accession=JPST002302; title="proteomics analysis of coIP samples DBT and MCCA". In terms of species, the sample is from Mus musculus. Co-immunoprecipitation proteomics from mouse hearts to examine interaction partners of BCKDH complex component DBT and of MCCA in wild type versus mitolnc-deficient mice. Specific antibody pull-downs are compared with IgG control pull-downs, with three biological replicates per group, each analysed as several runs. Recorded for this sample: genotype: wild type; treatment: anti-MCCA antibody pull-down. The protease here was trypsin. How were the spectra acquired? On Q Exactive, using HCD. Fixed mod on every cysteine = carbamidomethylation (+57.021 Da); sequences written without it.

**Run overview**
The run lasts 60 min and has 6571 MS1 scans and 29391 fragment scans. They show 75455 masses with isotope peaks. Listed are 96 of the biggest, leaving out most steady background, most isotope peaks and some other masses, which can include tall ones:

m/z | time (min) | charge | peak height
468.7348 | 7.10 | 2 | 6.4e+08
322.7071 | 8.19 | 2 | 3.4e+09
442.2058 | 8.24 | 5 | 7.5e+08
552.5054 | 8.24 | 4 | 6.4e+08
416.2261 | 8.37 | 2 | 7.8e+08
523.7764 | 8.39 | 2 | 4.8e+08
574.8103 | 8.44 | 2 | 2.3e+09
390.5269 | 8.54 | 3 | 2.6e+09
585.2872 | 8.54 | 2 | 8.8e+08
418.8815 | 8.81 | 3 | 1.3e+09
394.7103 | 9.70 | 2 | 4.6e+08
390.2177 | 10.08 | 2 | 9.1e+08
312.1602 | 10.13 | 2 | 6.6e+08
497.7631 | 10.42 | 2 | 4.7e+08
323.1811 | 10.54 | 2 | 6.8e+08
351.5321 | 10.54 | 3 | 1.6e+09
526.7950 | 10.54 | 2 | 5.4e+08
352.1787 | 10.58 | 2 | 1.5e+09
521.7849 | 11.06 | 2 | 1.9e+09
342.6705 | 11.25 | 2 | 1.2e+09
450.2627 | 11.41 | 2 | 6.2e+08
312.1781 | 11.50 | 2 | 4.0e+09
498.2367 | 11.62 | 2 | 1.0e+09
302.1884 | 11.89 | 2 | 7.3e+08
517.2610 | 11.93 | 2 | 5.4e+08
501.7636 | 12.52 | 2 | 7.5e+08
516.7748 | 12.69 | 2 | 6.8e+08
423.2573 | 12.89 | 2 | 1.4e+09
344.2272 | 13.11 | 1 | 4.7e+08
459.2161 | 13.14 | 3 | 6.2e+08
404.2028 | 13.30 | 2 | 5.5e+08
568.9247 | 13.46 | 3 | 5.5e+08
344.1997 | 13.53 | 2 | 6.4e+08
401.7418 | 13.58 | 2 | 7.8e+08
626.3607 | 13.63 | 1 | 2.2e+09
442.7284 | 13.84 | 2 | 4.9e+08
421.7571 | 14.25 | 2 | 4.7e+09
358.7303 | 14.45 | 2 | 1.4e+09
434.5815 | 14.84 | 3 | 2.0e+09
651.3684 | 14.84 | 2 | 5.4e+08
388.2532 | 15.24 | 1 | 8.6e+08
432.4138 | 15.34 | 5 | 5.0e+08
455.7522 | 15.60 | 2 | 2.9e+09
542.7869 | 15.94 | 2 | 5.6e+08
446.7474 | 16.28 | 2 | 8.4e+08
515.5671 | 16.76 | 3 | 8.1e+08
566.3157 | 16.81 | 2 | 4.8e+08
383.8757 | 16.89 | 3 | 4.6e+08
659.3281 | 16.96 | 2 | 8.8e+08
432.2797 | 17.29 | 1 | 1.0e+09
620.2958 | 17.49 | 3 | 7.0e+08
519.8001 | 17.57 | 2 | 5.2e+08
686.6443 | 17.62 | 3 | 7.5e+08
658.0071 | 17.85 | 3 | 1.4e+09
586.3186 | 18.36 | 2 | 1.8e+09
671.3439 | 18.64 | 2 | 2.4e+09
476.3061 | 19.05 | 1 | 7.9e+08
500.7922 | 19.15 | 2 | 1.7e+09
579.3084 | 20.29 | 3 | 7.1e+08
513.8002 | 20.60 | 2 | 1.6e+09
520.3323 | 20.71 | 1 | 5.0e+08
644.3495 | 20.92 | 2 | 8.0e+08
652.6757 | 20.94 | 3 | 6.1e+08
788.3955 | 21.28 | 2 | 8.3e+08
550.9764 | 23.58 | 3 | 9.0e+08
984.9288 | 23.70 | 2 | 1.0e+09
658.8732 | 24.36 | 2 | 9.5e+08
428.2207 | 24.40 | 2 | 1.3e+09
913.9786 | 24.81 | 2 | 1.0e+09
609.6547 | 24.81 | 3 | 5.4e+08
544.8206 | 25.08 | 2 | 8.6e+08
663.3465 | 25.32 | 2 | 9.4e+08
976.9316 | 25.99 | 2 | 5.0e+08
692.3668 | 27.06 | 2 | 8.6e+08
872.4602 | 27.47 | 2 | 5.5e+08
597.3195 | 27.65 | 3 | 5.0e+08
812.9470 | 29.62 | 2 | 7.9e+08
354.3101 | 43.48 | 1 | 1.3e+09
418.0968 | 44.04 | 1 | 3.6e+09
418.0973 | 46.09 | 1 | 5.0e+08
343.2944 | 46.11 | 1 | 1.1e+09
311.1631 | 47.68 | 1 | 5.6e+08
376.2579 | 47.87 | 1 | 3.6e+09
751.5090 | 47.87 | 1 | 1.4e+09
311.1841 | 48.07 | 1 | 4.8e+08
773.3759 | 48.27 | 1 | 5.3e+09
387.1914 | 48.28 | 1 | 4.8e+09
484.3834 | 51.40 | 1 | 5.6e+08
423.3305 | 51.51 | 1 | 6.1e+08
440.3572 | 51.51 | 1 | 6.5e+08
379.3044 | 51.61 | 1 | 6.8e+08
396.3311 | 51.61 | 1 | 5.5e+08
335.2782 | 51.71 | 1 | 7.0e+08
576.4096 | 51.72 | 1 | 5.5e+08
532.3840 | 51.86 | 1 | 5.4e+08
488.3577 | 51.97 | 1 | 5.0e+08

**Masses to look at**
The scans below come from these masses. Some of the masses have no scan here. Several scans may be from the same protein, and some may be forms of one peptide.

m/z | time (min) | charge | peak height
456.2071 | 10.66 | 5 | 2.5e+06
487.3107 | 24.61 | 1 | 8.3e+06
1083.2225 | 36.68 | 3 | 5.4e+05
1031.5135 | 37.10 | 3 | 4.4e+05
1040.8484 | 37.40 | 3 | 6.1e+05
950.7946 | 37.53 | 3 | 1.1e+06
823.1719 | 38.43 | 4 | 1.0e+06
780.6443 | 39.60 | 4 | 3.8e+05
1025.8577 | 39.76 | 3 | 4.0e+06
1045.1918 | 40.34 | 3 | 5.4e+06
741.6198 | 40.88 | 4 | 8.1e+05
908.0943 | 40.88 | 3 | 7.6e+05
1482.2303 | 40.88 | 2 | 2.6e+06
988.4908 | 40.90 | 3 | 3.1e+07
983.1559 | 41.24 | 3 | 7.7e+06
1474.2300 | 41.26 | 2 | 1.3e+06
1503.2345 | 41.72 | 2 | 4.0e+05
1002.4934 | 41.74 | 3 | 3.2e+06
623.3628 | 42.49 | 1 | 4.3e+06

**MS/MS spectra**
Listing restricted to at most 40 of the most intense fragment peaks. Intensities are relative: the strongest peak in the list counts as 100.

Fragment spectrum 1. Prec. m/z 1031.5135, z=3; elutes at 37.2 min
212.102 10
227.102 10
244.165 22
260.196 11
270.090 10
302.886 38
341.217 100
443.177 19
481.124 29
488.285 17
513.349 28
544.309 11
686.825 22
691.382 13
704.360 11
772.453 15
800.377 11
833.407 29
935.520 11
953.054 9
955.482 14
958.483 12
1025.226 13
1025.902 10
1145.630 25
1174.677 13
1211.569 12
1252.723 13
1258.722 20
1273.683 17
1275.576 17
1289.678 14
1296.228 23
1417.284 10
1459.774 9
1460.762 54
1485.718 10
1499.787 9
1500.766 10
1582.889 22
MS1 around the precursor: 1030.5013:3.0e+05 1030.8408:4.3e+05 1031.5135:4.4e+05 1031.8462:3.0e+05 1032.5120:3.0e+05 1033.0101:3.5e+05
Peak labels: y2 +LK at 260.196; y8 at 772.453; y9 +Y at 935.520; y14 at 1460.762; b6 at 704.360; b7 +E at 833.407; b11 at 1275.576; b12^2 +P at 686.825; b13 +L at 1485.718; int. IVGA at 341.217; int. EPSE at 443.177
Interpretation: KM[Oxidation]DVTIEPSEEPLFPADELYGIVGAN[Deamidated]LK
P(correct): 0.80
Protein: Methylcrotonoyl-CoA carboxylase beta chain, mitochondrial (Mccc2, Q3ULD5), if the peptide is right

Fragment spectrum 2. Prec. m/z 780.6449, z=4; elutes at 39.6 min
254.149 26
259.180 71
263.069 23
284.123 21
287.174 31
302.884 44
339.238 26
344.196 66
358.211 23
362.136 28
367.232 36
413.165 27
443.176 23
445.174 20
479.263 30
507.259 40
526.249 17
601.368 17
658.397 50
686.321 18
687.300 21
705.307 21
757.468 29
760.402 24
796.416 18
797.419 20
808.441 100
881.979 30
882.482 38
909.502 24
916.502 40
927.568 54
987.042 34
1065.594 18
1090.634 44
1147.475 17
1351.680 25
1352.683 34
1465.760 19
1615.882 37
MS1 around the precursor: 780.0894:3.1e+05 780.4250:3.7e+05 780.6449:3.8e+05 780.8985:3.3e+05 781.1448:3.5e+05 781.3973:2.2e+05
Peak labels: y5 at 601.368; y6 +G at 658.397; y7 +V at 757.468; y9 +GI at 927.568; y10 +Y at 1090.634; y15 at 1615.882; y15^2 at 808.441; y16^2 +F at 881.979; y18^2 +PL at 987.042; b2 +M[Oxidation]D at 263.069; b3 +V at 362.136; b6 +TIE at 705.307; b10 at 1147.475; b4-H2O at 445.174; b6-H2O at 687.300; int. PAD at 284.123; int. PLF at 358.211; int. PADE at 413.165; int. EPSE at 443.176; int. PADEL at 526.249; y16^2 13C at 882.482
Interpretation: M[Oxidation]DVTIEPSEEPLFPADELYGIVGANLKR
P(correct): 0.90
Protein: Methylcrotonoyl-CoA carboxylase beta chain, mitochondrial (Mccc2, Q3ULD5)

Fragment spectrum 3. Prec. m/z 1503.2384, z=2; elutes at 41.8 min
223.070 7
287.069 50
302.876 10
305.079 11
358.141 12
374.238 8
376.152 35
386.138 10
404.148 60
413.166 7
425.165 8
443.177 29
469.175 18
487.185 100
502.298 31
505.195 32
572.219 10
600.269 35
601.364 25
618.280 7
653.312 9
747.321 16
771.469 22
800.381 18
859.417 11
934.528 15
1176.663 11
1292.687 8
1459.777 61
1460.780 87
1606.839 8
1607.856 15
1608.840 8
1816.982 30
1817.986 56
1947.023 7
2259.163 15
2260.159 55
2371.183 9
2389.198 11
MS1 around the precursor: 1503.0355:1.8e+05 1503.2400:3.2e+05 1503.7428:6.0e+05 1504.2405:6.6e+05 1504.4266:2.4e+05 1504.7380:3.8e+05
Peak labels: y3 +NLK at 374.238; y5 +GA at 502.298; y6 +V at 601.364; y8 +GI at 771.469; y9 +Y at 934.528; y11 +EL at 1176.663; y14 +PAD at 1459.777; y15 +F at 1606.839; y17 +PL at 1816.982; y21 at 2259.163; b2 +[Acetyl]-M[Oxidation]D at 305.079; b3 +V at 404.148; b4 +T at 505.195; b5 +I at 618.280; b6 +E at 747.321; y22-NH3 at 2371.183; b2-H2O at 287.069; b3-H2O at 386.138; b4-H2O at 487.185; b5-H2O at 600.269; a3 at 376.152; int. PADE at 413.166; int. EPSE at 443.177; int. PSEEPL at 653.312; y14 13C at 1460.780; y17 13C at 1817.986
Interpretation: [Acetyl]-M[Oxidation]DVTIEPSEEPLFPADELYGIVGANLK
P(correct): 0.90
Protein: Methylcrotonoyl-CoA carboxylase beta chain, mitochondrial (Mccc2, Q3ULD5)

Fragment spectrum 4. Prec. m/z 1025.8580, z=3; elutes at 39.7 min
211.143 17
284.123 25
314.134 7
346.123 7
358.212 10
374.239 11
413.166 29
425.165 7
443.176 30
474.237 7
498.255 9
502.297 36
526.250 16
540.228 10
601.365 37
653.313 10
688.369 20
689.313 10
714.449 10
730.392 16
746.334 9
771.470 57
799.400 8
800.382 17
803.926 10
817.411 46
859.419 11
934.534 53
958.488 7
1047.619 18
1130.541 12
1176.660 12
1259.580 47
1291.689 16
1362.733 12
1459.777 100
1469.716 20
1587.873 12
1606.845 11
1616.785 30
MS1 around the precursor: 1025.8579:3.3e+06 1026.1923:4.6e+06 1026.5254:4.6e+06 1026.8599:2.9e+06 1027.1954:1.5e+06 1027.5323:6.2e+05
Relative to scan 3, the neutral mass is about 70.09 Da heavier. Shared peaks include scan 3's y3, y5, y6, y8, y9, y11, y14 and y15. Moved by the same mass: scan 3's b3 to 474.237 (b4 here), b5 to 688.369 (b6 here), b6 to 817.411 (b7 here).
Peak labels: y3 +NLK at 374.239; y5 +GA at 502.297; y6 +V at 601.365; y7 +I at 714.449; y8 +G at 771.470; y9 +Y at 934.534; y10 +L at 1047.619; y11 +E at 1176.660; y12 +D at 1291.689; y13 +A at 1362.733; y14 +P at 1459.777; y14^2 at 730.392; y15 +F at 1606.845; y15^2 at 803.926; b4 at 474.237; b6 +TI at 688.369; b7 +E at 817.411; b10 +PSE at 1130.541; b11 +E at 1259.580; b13 +PL at 1469.716; b14 +F at 1616.785; b7-H2O at 799.400; b7-NH3 at 800.382; int. PL at 211.143; int. PAD at 284.123; int. EPS at 314.134; int. SEE at 346.123; int. PLF at 358.212; int. PADE at 413.166; int. EPSE at 443.176; int. PADEL at 526.250; int. PSEEP at 540.228; int. PSEEPL at 653.313; int. PADELY at 689.313
Interpretation: KMDVTIEPSEEPLFPADELYGIVGANLK
P(correct): 0.99
Protein: Methylcrotonoyl-CoA carboxylase beta chain, mitochondrial (Mccc2, Q3ULD5)

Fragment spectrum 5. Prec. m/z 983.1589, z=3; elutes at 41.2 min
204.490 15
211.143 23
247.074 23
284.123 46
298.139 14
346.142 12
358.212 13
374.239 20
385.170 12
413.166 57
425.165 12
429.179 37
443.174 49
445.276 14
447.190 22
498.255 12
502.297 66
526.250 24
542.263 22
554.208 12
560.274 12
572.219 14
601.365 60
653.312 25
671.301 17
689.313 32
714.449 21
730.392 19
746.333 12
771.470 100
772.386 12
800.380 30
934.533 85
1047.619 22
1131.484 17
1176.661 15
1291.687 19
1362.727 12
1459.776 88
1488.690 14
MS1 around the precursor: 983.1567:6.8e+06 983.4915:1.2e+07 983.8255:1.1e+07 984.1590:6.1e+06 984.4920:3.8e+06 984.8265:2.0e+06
Against scan 4, the neutral mass is about 128.10 Da lighter. The peaks in common include that scan's y8, y9, y10, y11, y12, y13, y14 and y14^2. Moved by the same mass: scan 4's b4 to 346.142 (b3 here), b6 to 560.274 (b5 here), b7 to 689.313 (b6 here), b11 to 1131.484 (b10 here), b14 to 1488.690 (b13 here).
Peak labels: y3 +NLK at 374.239; y4 +A at 445.276; y5 +G at 502.297; y6 +V at 601.365; y7 +I at 714.449; y8 +G at 771.470; y9 +Y at 934.533; y10 +L at 1047.619; y11 +E at 1176.661; y12 +D at 1291.687; y13 +A at 1362.727; y14 +P at 1459.776; y14^2 at 730.392; b2 +MD at 247.074; b3 +V at 346.142; b4 +T at 447.190; b5 +I at 560.274; b6 +E at 689.313; b10 at 1131.484; b13 +PLF at 1488.690; b4-H2O at 429.179; b5-H2O at 542.263; b6-H2O at 671.301; int. PL at 211.143; int. PAD at 284.123; int. PLF at 358.212; int. PADE at 413.166; int. EPSE at 443.174; int. PADEL at 526.250; int. PSEEPL at 653.312
Interpretation: MDVTIEPSEEPLFPADELYGIVGANLK
P(correct): 0.99
Protein: Methylcrotonoyl-CoA carboxylase beta chain, mitochondrial (Mccc2, Q3ULD5)

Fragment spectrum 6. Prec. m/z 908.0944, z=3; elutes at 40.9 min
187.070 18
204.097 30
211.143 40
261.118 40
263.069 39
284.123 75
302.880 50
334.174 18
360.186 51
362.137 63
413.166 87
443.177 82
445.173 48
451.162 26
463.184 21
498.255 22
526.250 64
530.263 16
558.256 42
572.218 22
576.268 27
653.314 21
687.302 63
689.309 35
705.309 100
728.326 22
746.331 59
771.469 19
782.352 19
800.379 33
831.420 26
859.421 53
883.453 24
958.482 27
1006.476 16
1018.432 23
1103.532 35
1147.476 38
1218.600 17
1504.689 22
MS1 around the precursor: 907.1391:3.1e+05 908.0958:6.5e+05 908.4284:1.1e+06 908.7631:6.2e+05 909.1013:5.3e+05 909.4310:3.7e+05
Relative to scan 2, the neutral mass is about 397.29 Da lighter. The peaks in common include scan 2's b2, b3, b6 and b10. Moved by the same mass: scan 2's y7 to 360.186 (y4 here), y15 to 1218.600 (y12 here).
Peak labels: y2 +AN at 204.097; y3 +G at 261.118; y4 +V at 360.186; y12 at 1218.600; b2 +M[Oxidation]D at 263.069; b3 +V at 362.137; b4 +T at 463.184; b5 +I at 576.268; b6 +E at 705.309; b9 +PSE at 1018.432; b10 +E at 1147.476; b13 +PLF at 1504.689; y2-NH3 at 187.070; y11-H2O at 1103.532; b4-H2O at 445.173; b5-H2O at 558.256; b6-H2O at 687.302; int. PL at 211.143; int. PAD at 284.123; int. LYG at 334.174; int. PADE at 413.166; int. EPSE at 443.177; int. PADEL at 526.250; int. PSEEPL at 653.314; int. PADELY at 689.309
Interpretation: M[Oxidation]DVTIEPSEEPLFPADELYGIVGAN
P(correct): 0.90
Protein: Methylcrotonoyl-CoA carboxylase beta chain, mitochondrial (Mccc2, Q3ULD5)

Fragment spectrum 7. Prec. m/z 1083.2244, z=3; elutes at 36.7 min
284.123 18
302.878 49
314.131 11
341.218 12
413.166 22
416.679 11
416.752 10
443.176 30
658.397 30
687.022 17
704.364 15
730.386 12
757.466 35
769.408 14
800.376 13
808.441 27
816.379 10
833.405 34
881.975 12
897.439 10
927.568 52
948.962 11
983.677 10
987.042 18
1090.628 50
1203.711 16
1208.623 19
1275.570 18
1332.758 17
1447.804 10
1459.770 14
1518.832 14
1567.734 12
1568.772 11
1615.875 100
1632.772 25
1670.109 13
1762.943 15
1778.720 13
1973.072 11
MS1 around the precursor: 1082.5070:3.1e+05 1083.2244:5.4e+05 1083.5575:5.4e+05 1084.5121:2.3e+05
Relative to scan 2, the neutral mass is about 128.10 Da heavier. The peaks in common include that scan's y6, y7, y9, y10, y15, y15^2, y16^2 and y18^2. Moved by the same mass: scan 2's b6 to 833.405 (b7 here), b10 to 1275.570 (b11 here).
Peak labels: y6 at 658.397; y7 +V at 757.466; y9 +GI at 927.568; y10 +Y at 1090.628; y11 +L at 1203.711; y12 +E at 1332.758; y14 +AD at 1518.832; y15 +P at 1615.875; y15^2 at 808.441; y16 +F at 1762.943; y16^2 at 881.975; y18 +PL at 1973.072; y18^2 at 987.042; b6 at 704.364; b7 +E at 833.405; b11 at 1275.570; b14 +PLF at 1632.772; b7-CH4SO at 769.408; b7-NH3 at 816.379; b14-CH4SO at 1568.772; int. PAD at 284.123; int. EPS at 314.131; int. IVGA at 341.218; int. PADE at 413.166; int. EPSE at 443.176
Interpretation: KM[Oxidation]DVTIEPSEEPLFPADELYGIVGANLKR
P(correct): 0.90
Protein: Methylcrotonoyl-CoA carboxylase beta chain, mitochondrial (Mccc2, Q3ULD5)

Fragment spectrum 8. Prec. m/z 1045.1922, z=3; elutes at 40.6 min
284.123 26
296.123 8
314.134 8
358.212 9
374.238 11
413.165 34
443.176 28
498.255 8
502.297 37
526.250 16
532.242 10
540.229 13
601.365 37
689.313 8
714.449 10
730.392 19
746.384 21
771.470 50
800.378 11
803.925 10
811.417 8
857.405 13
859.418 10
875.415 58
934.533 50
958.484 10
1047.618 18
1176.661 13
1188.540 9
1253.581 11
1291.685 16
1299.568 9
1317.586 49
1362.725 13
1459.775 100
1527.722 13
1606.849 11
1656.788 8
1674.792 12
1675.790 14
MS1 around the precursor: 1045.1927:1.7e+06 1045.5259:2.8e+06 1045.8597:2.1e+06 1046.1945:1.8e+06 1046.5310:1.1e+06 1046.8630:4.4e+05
Compared with scan 3, the neutral mass is about 128.09 Da heavier. Recurring here: that scan's y3, y5, y6, y8, y9, y11, y14 and y15. Shifted by that mass: that scan's b3 to 532.242 (b4 here), b6 to 875.415 (b7 here).
Peak labels: y3 +NLK at 374.238; y5 +GA at 502.297; y6 +V at 601.365; y7 +I at 714.449; y8 +G at 771.470; y9 +Y at 934.533; y10 +L at 1047.618; y11 +E at 1176.661; y12 +D at 1291.685; y13 +A at 1362.725; y14 +P at 1459.775; y14^2 at 730.392; y15 +F at 1606.849; y15^2 at 803.925; b4 at 532.242; b7 +TIE at 875.415; b10 +PSE at 1188.540; b11 +E at 1317.586; b13 +PL at 1527.722; b14 +F at 1674.792; b7-CH4SO at 811.417; b7-H2O at 857.405; b11-CH4SO at 1253.581; b11-H2O at 1299.568; b14-H2O at 1656.788; int. PAD at 284.123; int. EPS-H2O at 296.123; int. EPS at 314.134; int. PLF at 358.212; int. PADE at 413.165; int. EPSE at 443.176; int. PADEL at 526.250; int. PSEEP at 540.229; int. PADELY at 689.313; b14 13C at 1675.790
Interpretation: [Acetyl]-KM[Oxidation]DVTIEPSEEPLFPADELYGIVGANLK
P(correct): 0.85
Protein: Methylcrotonoyl-CoA carboxylase beta chain, mitochondrial (Mccc2, Q3ULD5)

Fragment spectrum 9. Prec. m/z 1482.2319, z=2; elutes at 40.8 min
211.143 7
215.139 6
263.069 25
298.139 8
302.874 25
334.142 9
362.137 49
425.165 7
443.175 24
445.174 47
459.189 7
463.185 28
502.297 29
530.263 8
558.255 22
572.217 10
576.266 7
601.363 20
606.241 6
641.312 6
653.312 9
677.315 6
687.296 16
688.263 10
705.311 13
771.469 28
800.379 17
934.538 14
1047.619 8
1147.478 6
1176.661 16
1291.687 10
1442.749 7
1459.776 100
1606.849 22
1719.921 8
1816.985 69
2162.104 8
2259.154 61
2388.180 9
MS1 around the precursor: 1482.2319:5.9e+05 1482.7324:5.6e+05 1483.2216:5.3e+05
Compared with scan 5, the neutral mass is about 15.99 Da heavier. The peaks in common include that scan's y5, y6, y8, y9, y10, y11, y12 and y14. Shifted by that mass: scan 5's b2 to 263.069, b3 to 362.137, b4 to 463.185, b5 to 576.266, b6 to 705.311.
Peak labels: y5 at 502.297; y6 +V at 601.363; y8 +GI at 771.469; y9 +Y at 934.538; y10 +L at 1047.619; y11 +E at 1176.661; y12 +D at 1291.687; y14 +PA at 1459.776; y15 +F at 1606.849; y16 +L at 1719.921; y17 +P at 1816.985; y20 +SEE at 2162.104; y21 +P at 2259.154; y22 +E at 2388.180; b2 +M[Oxidation]D at 263.069; b3 +V at 362.137; b4 +T at 463.185; b5 +I at 576.266; b6 +E at 705.311; b10 at 1147.478; y14-NH3 at 1442.749; b3-CH4SO at 298.139; b4-H2O at 445.174; b5-H2O at 558.255; b6-CH4SO at 641.312; b6-H2O at 687.296; a3 at 334.142; a6 at 677.315; int. PL at 211.143; int. TI at 215.139; int. EPSE at 443.175; int. PSEEPL at 653.312
Interpretation: M[Oxidation]DVTIEPSEEPLFPADELYGIVGANLK
P(correct): 0.99
Protein: Methylcrotonoyl-CoA carboxylase beta chain, mitochondrial (Mccc2, Q3ULD5)

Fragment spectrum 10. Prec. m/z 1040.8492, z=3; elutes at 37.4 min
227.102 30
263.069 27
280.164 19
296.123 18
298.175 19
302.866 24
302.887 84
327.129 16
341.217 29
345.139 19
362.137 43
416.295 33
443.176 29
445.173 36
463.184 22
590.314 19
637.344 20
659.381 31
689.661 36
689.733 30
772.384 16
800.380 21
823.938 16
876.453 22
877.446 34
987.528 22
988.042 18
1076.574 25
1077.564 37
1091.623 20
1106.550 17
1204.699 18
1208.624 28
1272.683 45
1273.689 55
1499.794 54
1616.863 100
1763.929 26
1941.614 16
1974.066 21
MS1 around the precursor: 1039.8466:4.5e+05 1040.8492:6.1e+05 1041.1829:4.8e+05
Compared with scan 2, the neutral mass is about 0.98 Da heavier. The peaks in common include that scan's b2 and b3. Moved by the same mass, divided by the ion's charge: scan 2's y6 to 659.381, y10 to 1091.623, y15 to 1616.863, y18^2 to 987.528.
Peak labels: y3 +LKR at 416.295; y6 +GAN[Deamidated] at 659.381; y10 at 1091.623; y11 +L at 1204.699; y15 at 1616.863; y16 +F at 1763.929; y18 +PL at 1974.066; y18^2 at 987.528; y22^2 at 1208.624; b2 +M[Oxidation]D at 263.069; b3 +V at 362.137; b4 +T at 463.184; b4-H2O at 445.173; int. IVGA at 341.217; int. EPSE at 443.176
Interpretation: M[Oxidation]DVTIEPSEEPLFPADELYGIVGAN[Deamidated]LKR
P(correct): 0.90
Protein: Methylcrotonoyl-CoA carboxylase beta chain, mitochondrial (Mccc2, Q3ULD5)

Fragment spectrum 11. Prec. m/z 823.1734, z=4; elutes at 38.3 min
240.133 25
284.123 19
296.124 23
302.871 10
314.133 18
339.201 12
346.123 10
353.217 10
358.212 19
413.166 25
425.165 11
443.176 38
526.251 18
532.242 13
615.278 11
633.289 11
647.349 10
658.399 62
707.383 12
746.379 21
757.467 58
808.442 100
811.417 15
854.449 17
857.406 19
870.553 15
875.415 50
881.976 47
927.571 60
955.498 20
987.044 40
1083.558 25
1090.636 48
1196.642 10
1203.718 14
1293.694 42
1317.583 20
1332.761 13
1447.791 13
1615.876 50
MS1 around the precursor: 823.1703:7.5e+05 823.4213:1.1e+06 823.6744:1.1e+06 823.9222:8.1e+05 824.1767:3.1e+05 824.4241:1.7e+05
Relative to scan 7, the neutral mass is about 42.01 Da heavier. Recurring here: that scan's y9, y10, y11, y12, y15, y15^2, y16^2 and y18^2. Shifted by that mass: that scan's b6 to 746.379, b7 to 875.415, b11 to 1317.583.
Peak labels: y6 at 658.399; y7 +V at 757.467; y8 +I at 870.553; y9 +G at 927.571; y10 +Y at 1090.636; y11 +L at 1203.718; y12 +E at 1332.761; y13 +D at 1447.791; y15 +PA at 1615.876; y15^2 at 808.442; y16^2 +F at 881.976; y18^2 +PL at 987.044; b4 at 532.242; b5 +T at 633.289; b6 +I at 746.379; b7 +E at 875.415; b11 at 1317.583; b5-H2O at 615.278; b7-CH4SO at 811.417; b7-H2O at 857.406; int. PAD at 284.123; int. EPS-H2O at 296.124; int. EPS at 314.133; int. SEE at 346.123; int. PLF at 358.212; int. PADE at 413.166; int. EPSE at 443.176; int. PADEL at 526.251
Interpretation: [Acetyl]-KM[Oxidation]DVTIEPSEEPLFPADELYGIVGANLKR
P(correct): 0.85
Protein: Methylcrotonoyl-CoA carboxylase beta chain, mitochondrial (Mccc2, Q3ULD5)

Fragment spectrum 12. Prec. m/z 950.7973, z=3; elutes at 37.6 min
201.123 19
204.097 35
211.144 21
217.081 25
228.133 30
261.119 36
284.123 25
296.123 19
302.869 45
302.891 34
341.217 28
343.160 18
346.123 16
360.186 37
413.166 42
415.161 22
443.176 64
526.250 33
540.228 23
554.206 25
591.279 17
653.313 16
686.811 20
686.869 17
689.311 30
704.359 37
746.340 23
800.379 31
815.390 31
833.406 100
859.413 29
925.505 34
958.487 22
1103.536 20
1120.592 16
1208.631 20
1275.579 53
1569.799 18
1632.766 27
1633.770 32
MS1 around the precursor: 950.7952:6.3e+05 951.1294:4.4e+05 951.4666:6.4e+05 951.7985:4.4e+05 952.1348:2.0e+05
Against scan 6, this peptide measures about 128.11 Da heavier. Recurring here: scan 6's y2, y3 and y4. Moved by the same mass: that scan's b4 to 591.279 (b5 here), b6 to 833.406 (b7 here), b10 to 1275.579 (b11 here), b13 to 1632.766 (b14 here).
Peak labels: y2 +AN at 204.097; y3 +G at 261.119; y4 +V at 360.186; b5 at 591.279; b6 +I at 704.359; b7 +E at 833.406; b11 at 1275.579; b12^2 +P at 686.811; b14 +LF at 1632.766; y4-NH3 at 343.160; y11-H2O at 1103.536; b7-H2O at 815.390; int. VGA at 228.133; int. PAD at 284.123; int. IVGA at 341.217; int. SEE at 346.123; int. PADE at 413.166; int. EPSE at 443.176; int. PADEL at 526.250; int. PSEEP at 540.228; int. PSEEPL at 653.313; int. PADELY at 689.311; b14 13C at 1633.770
Interpretation: KM[Oxidation]DVTIEPSEEPLFPADELYGIVGAN
P(correct): 0.90
Protein: Methylcrotonoyl-CoA carboxylase beta chain, mitochondrial (Mccc2, Q3ULD5)

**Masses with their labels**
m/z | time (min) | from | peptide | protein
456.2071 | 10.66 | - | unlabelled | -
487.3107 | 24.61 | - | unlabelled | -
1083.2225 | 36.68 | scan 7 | KM[Oxidation]DVTIEPSEEPLFPADELYGIVGANLKR | Mccc2
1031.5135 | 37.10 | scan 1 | KM[Oxidation]DVTIEPSEEPLFPADELYGIVGAN[Deamidated]LK (uncertain) | Mccc2, if the peptide is right
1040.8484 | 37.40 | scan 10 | M[Oxidation]DVTIEPSEEPLFPADELYGIVGAN[Deamidated]LKR | Mccc2
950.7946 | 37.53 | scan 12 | KM[Oxidation]DVTIEPSEEPLFPADELYGIVGAN | Mccc2
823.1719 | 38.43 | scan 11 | [Acetyl]-KM[Oxidation]DVTIEPSEEPLFPADELYGIVGANLKR | Mccc2
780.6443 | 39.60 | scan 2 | M[Oxidation]DVTIEPSEEPLFPADELYGIVGANLKR | Mccc2
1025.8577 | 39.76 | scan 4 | KMDVTIEPSEEPLFPADELYGIVGANLK | Mccc2
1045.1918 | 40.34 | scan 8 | [Acetyl]-KM[Oxidation]DVTIEPSEEPLFPADELYGIVGANLK | Mccc2
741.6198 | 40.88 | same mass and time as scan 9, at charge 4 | M[Oxidation]DVTIEPSEEPLFPADELYGIVGANLK | Mccc2
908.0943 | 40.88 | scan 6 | M[Oxidation]DVTIEPSEEPLFPADELYGIVGAN | Mccc2
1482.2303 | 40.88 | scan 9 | M[Oxidation]DVTIEPSEEPLFPADELYGIVGANLK | Mccc2
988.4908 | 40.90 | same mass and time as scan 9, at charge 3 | M[Oxidation]DVTIEPSEEPLFPADELYGIVGANLK | Mccc2
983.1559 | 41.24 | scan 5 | MDVTIEPSEEPLFPADELYGIVGANLK | Mccc2
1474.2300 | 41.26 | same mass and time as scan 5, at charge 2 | MDVTIEPSEEPLFPADELYGIVGANLK | Mccc2
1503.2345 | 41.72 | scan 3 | [Acetyl]-M[Oxidation]DVTIEPSEEPLFPADELYGIVGANLK | Mccc2
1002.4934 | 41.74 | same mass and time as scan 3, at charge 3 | [Acetyl]-M[Oxidation]DVTIEPSEEPLFPADELYGIVGANLK | Mccc2
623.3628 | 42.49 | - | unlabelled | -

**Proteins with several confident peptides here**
- Scans 2, 3, 4, 5, 6, 7, 8, 9, 10, 11 and 12: 6 peptides of Methylcrotonoyl-CoA carboxylase beta chain, mitochondrial (Mccc2, Q3ULD5). These scans cover residues 299-327 of its 563 residues. Scan 1 may belong here too.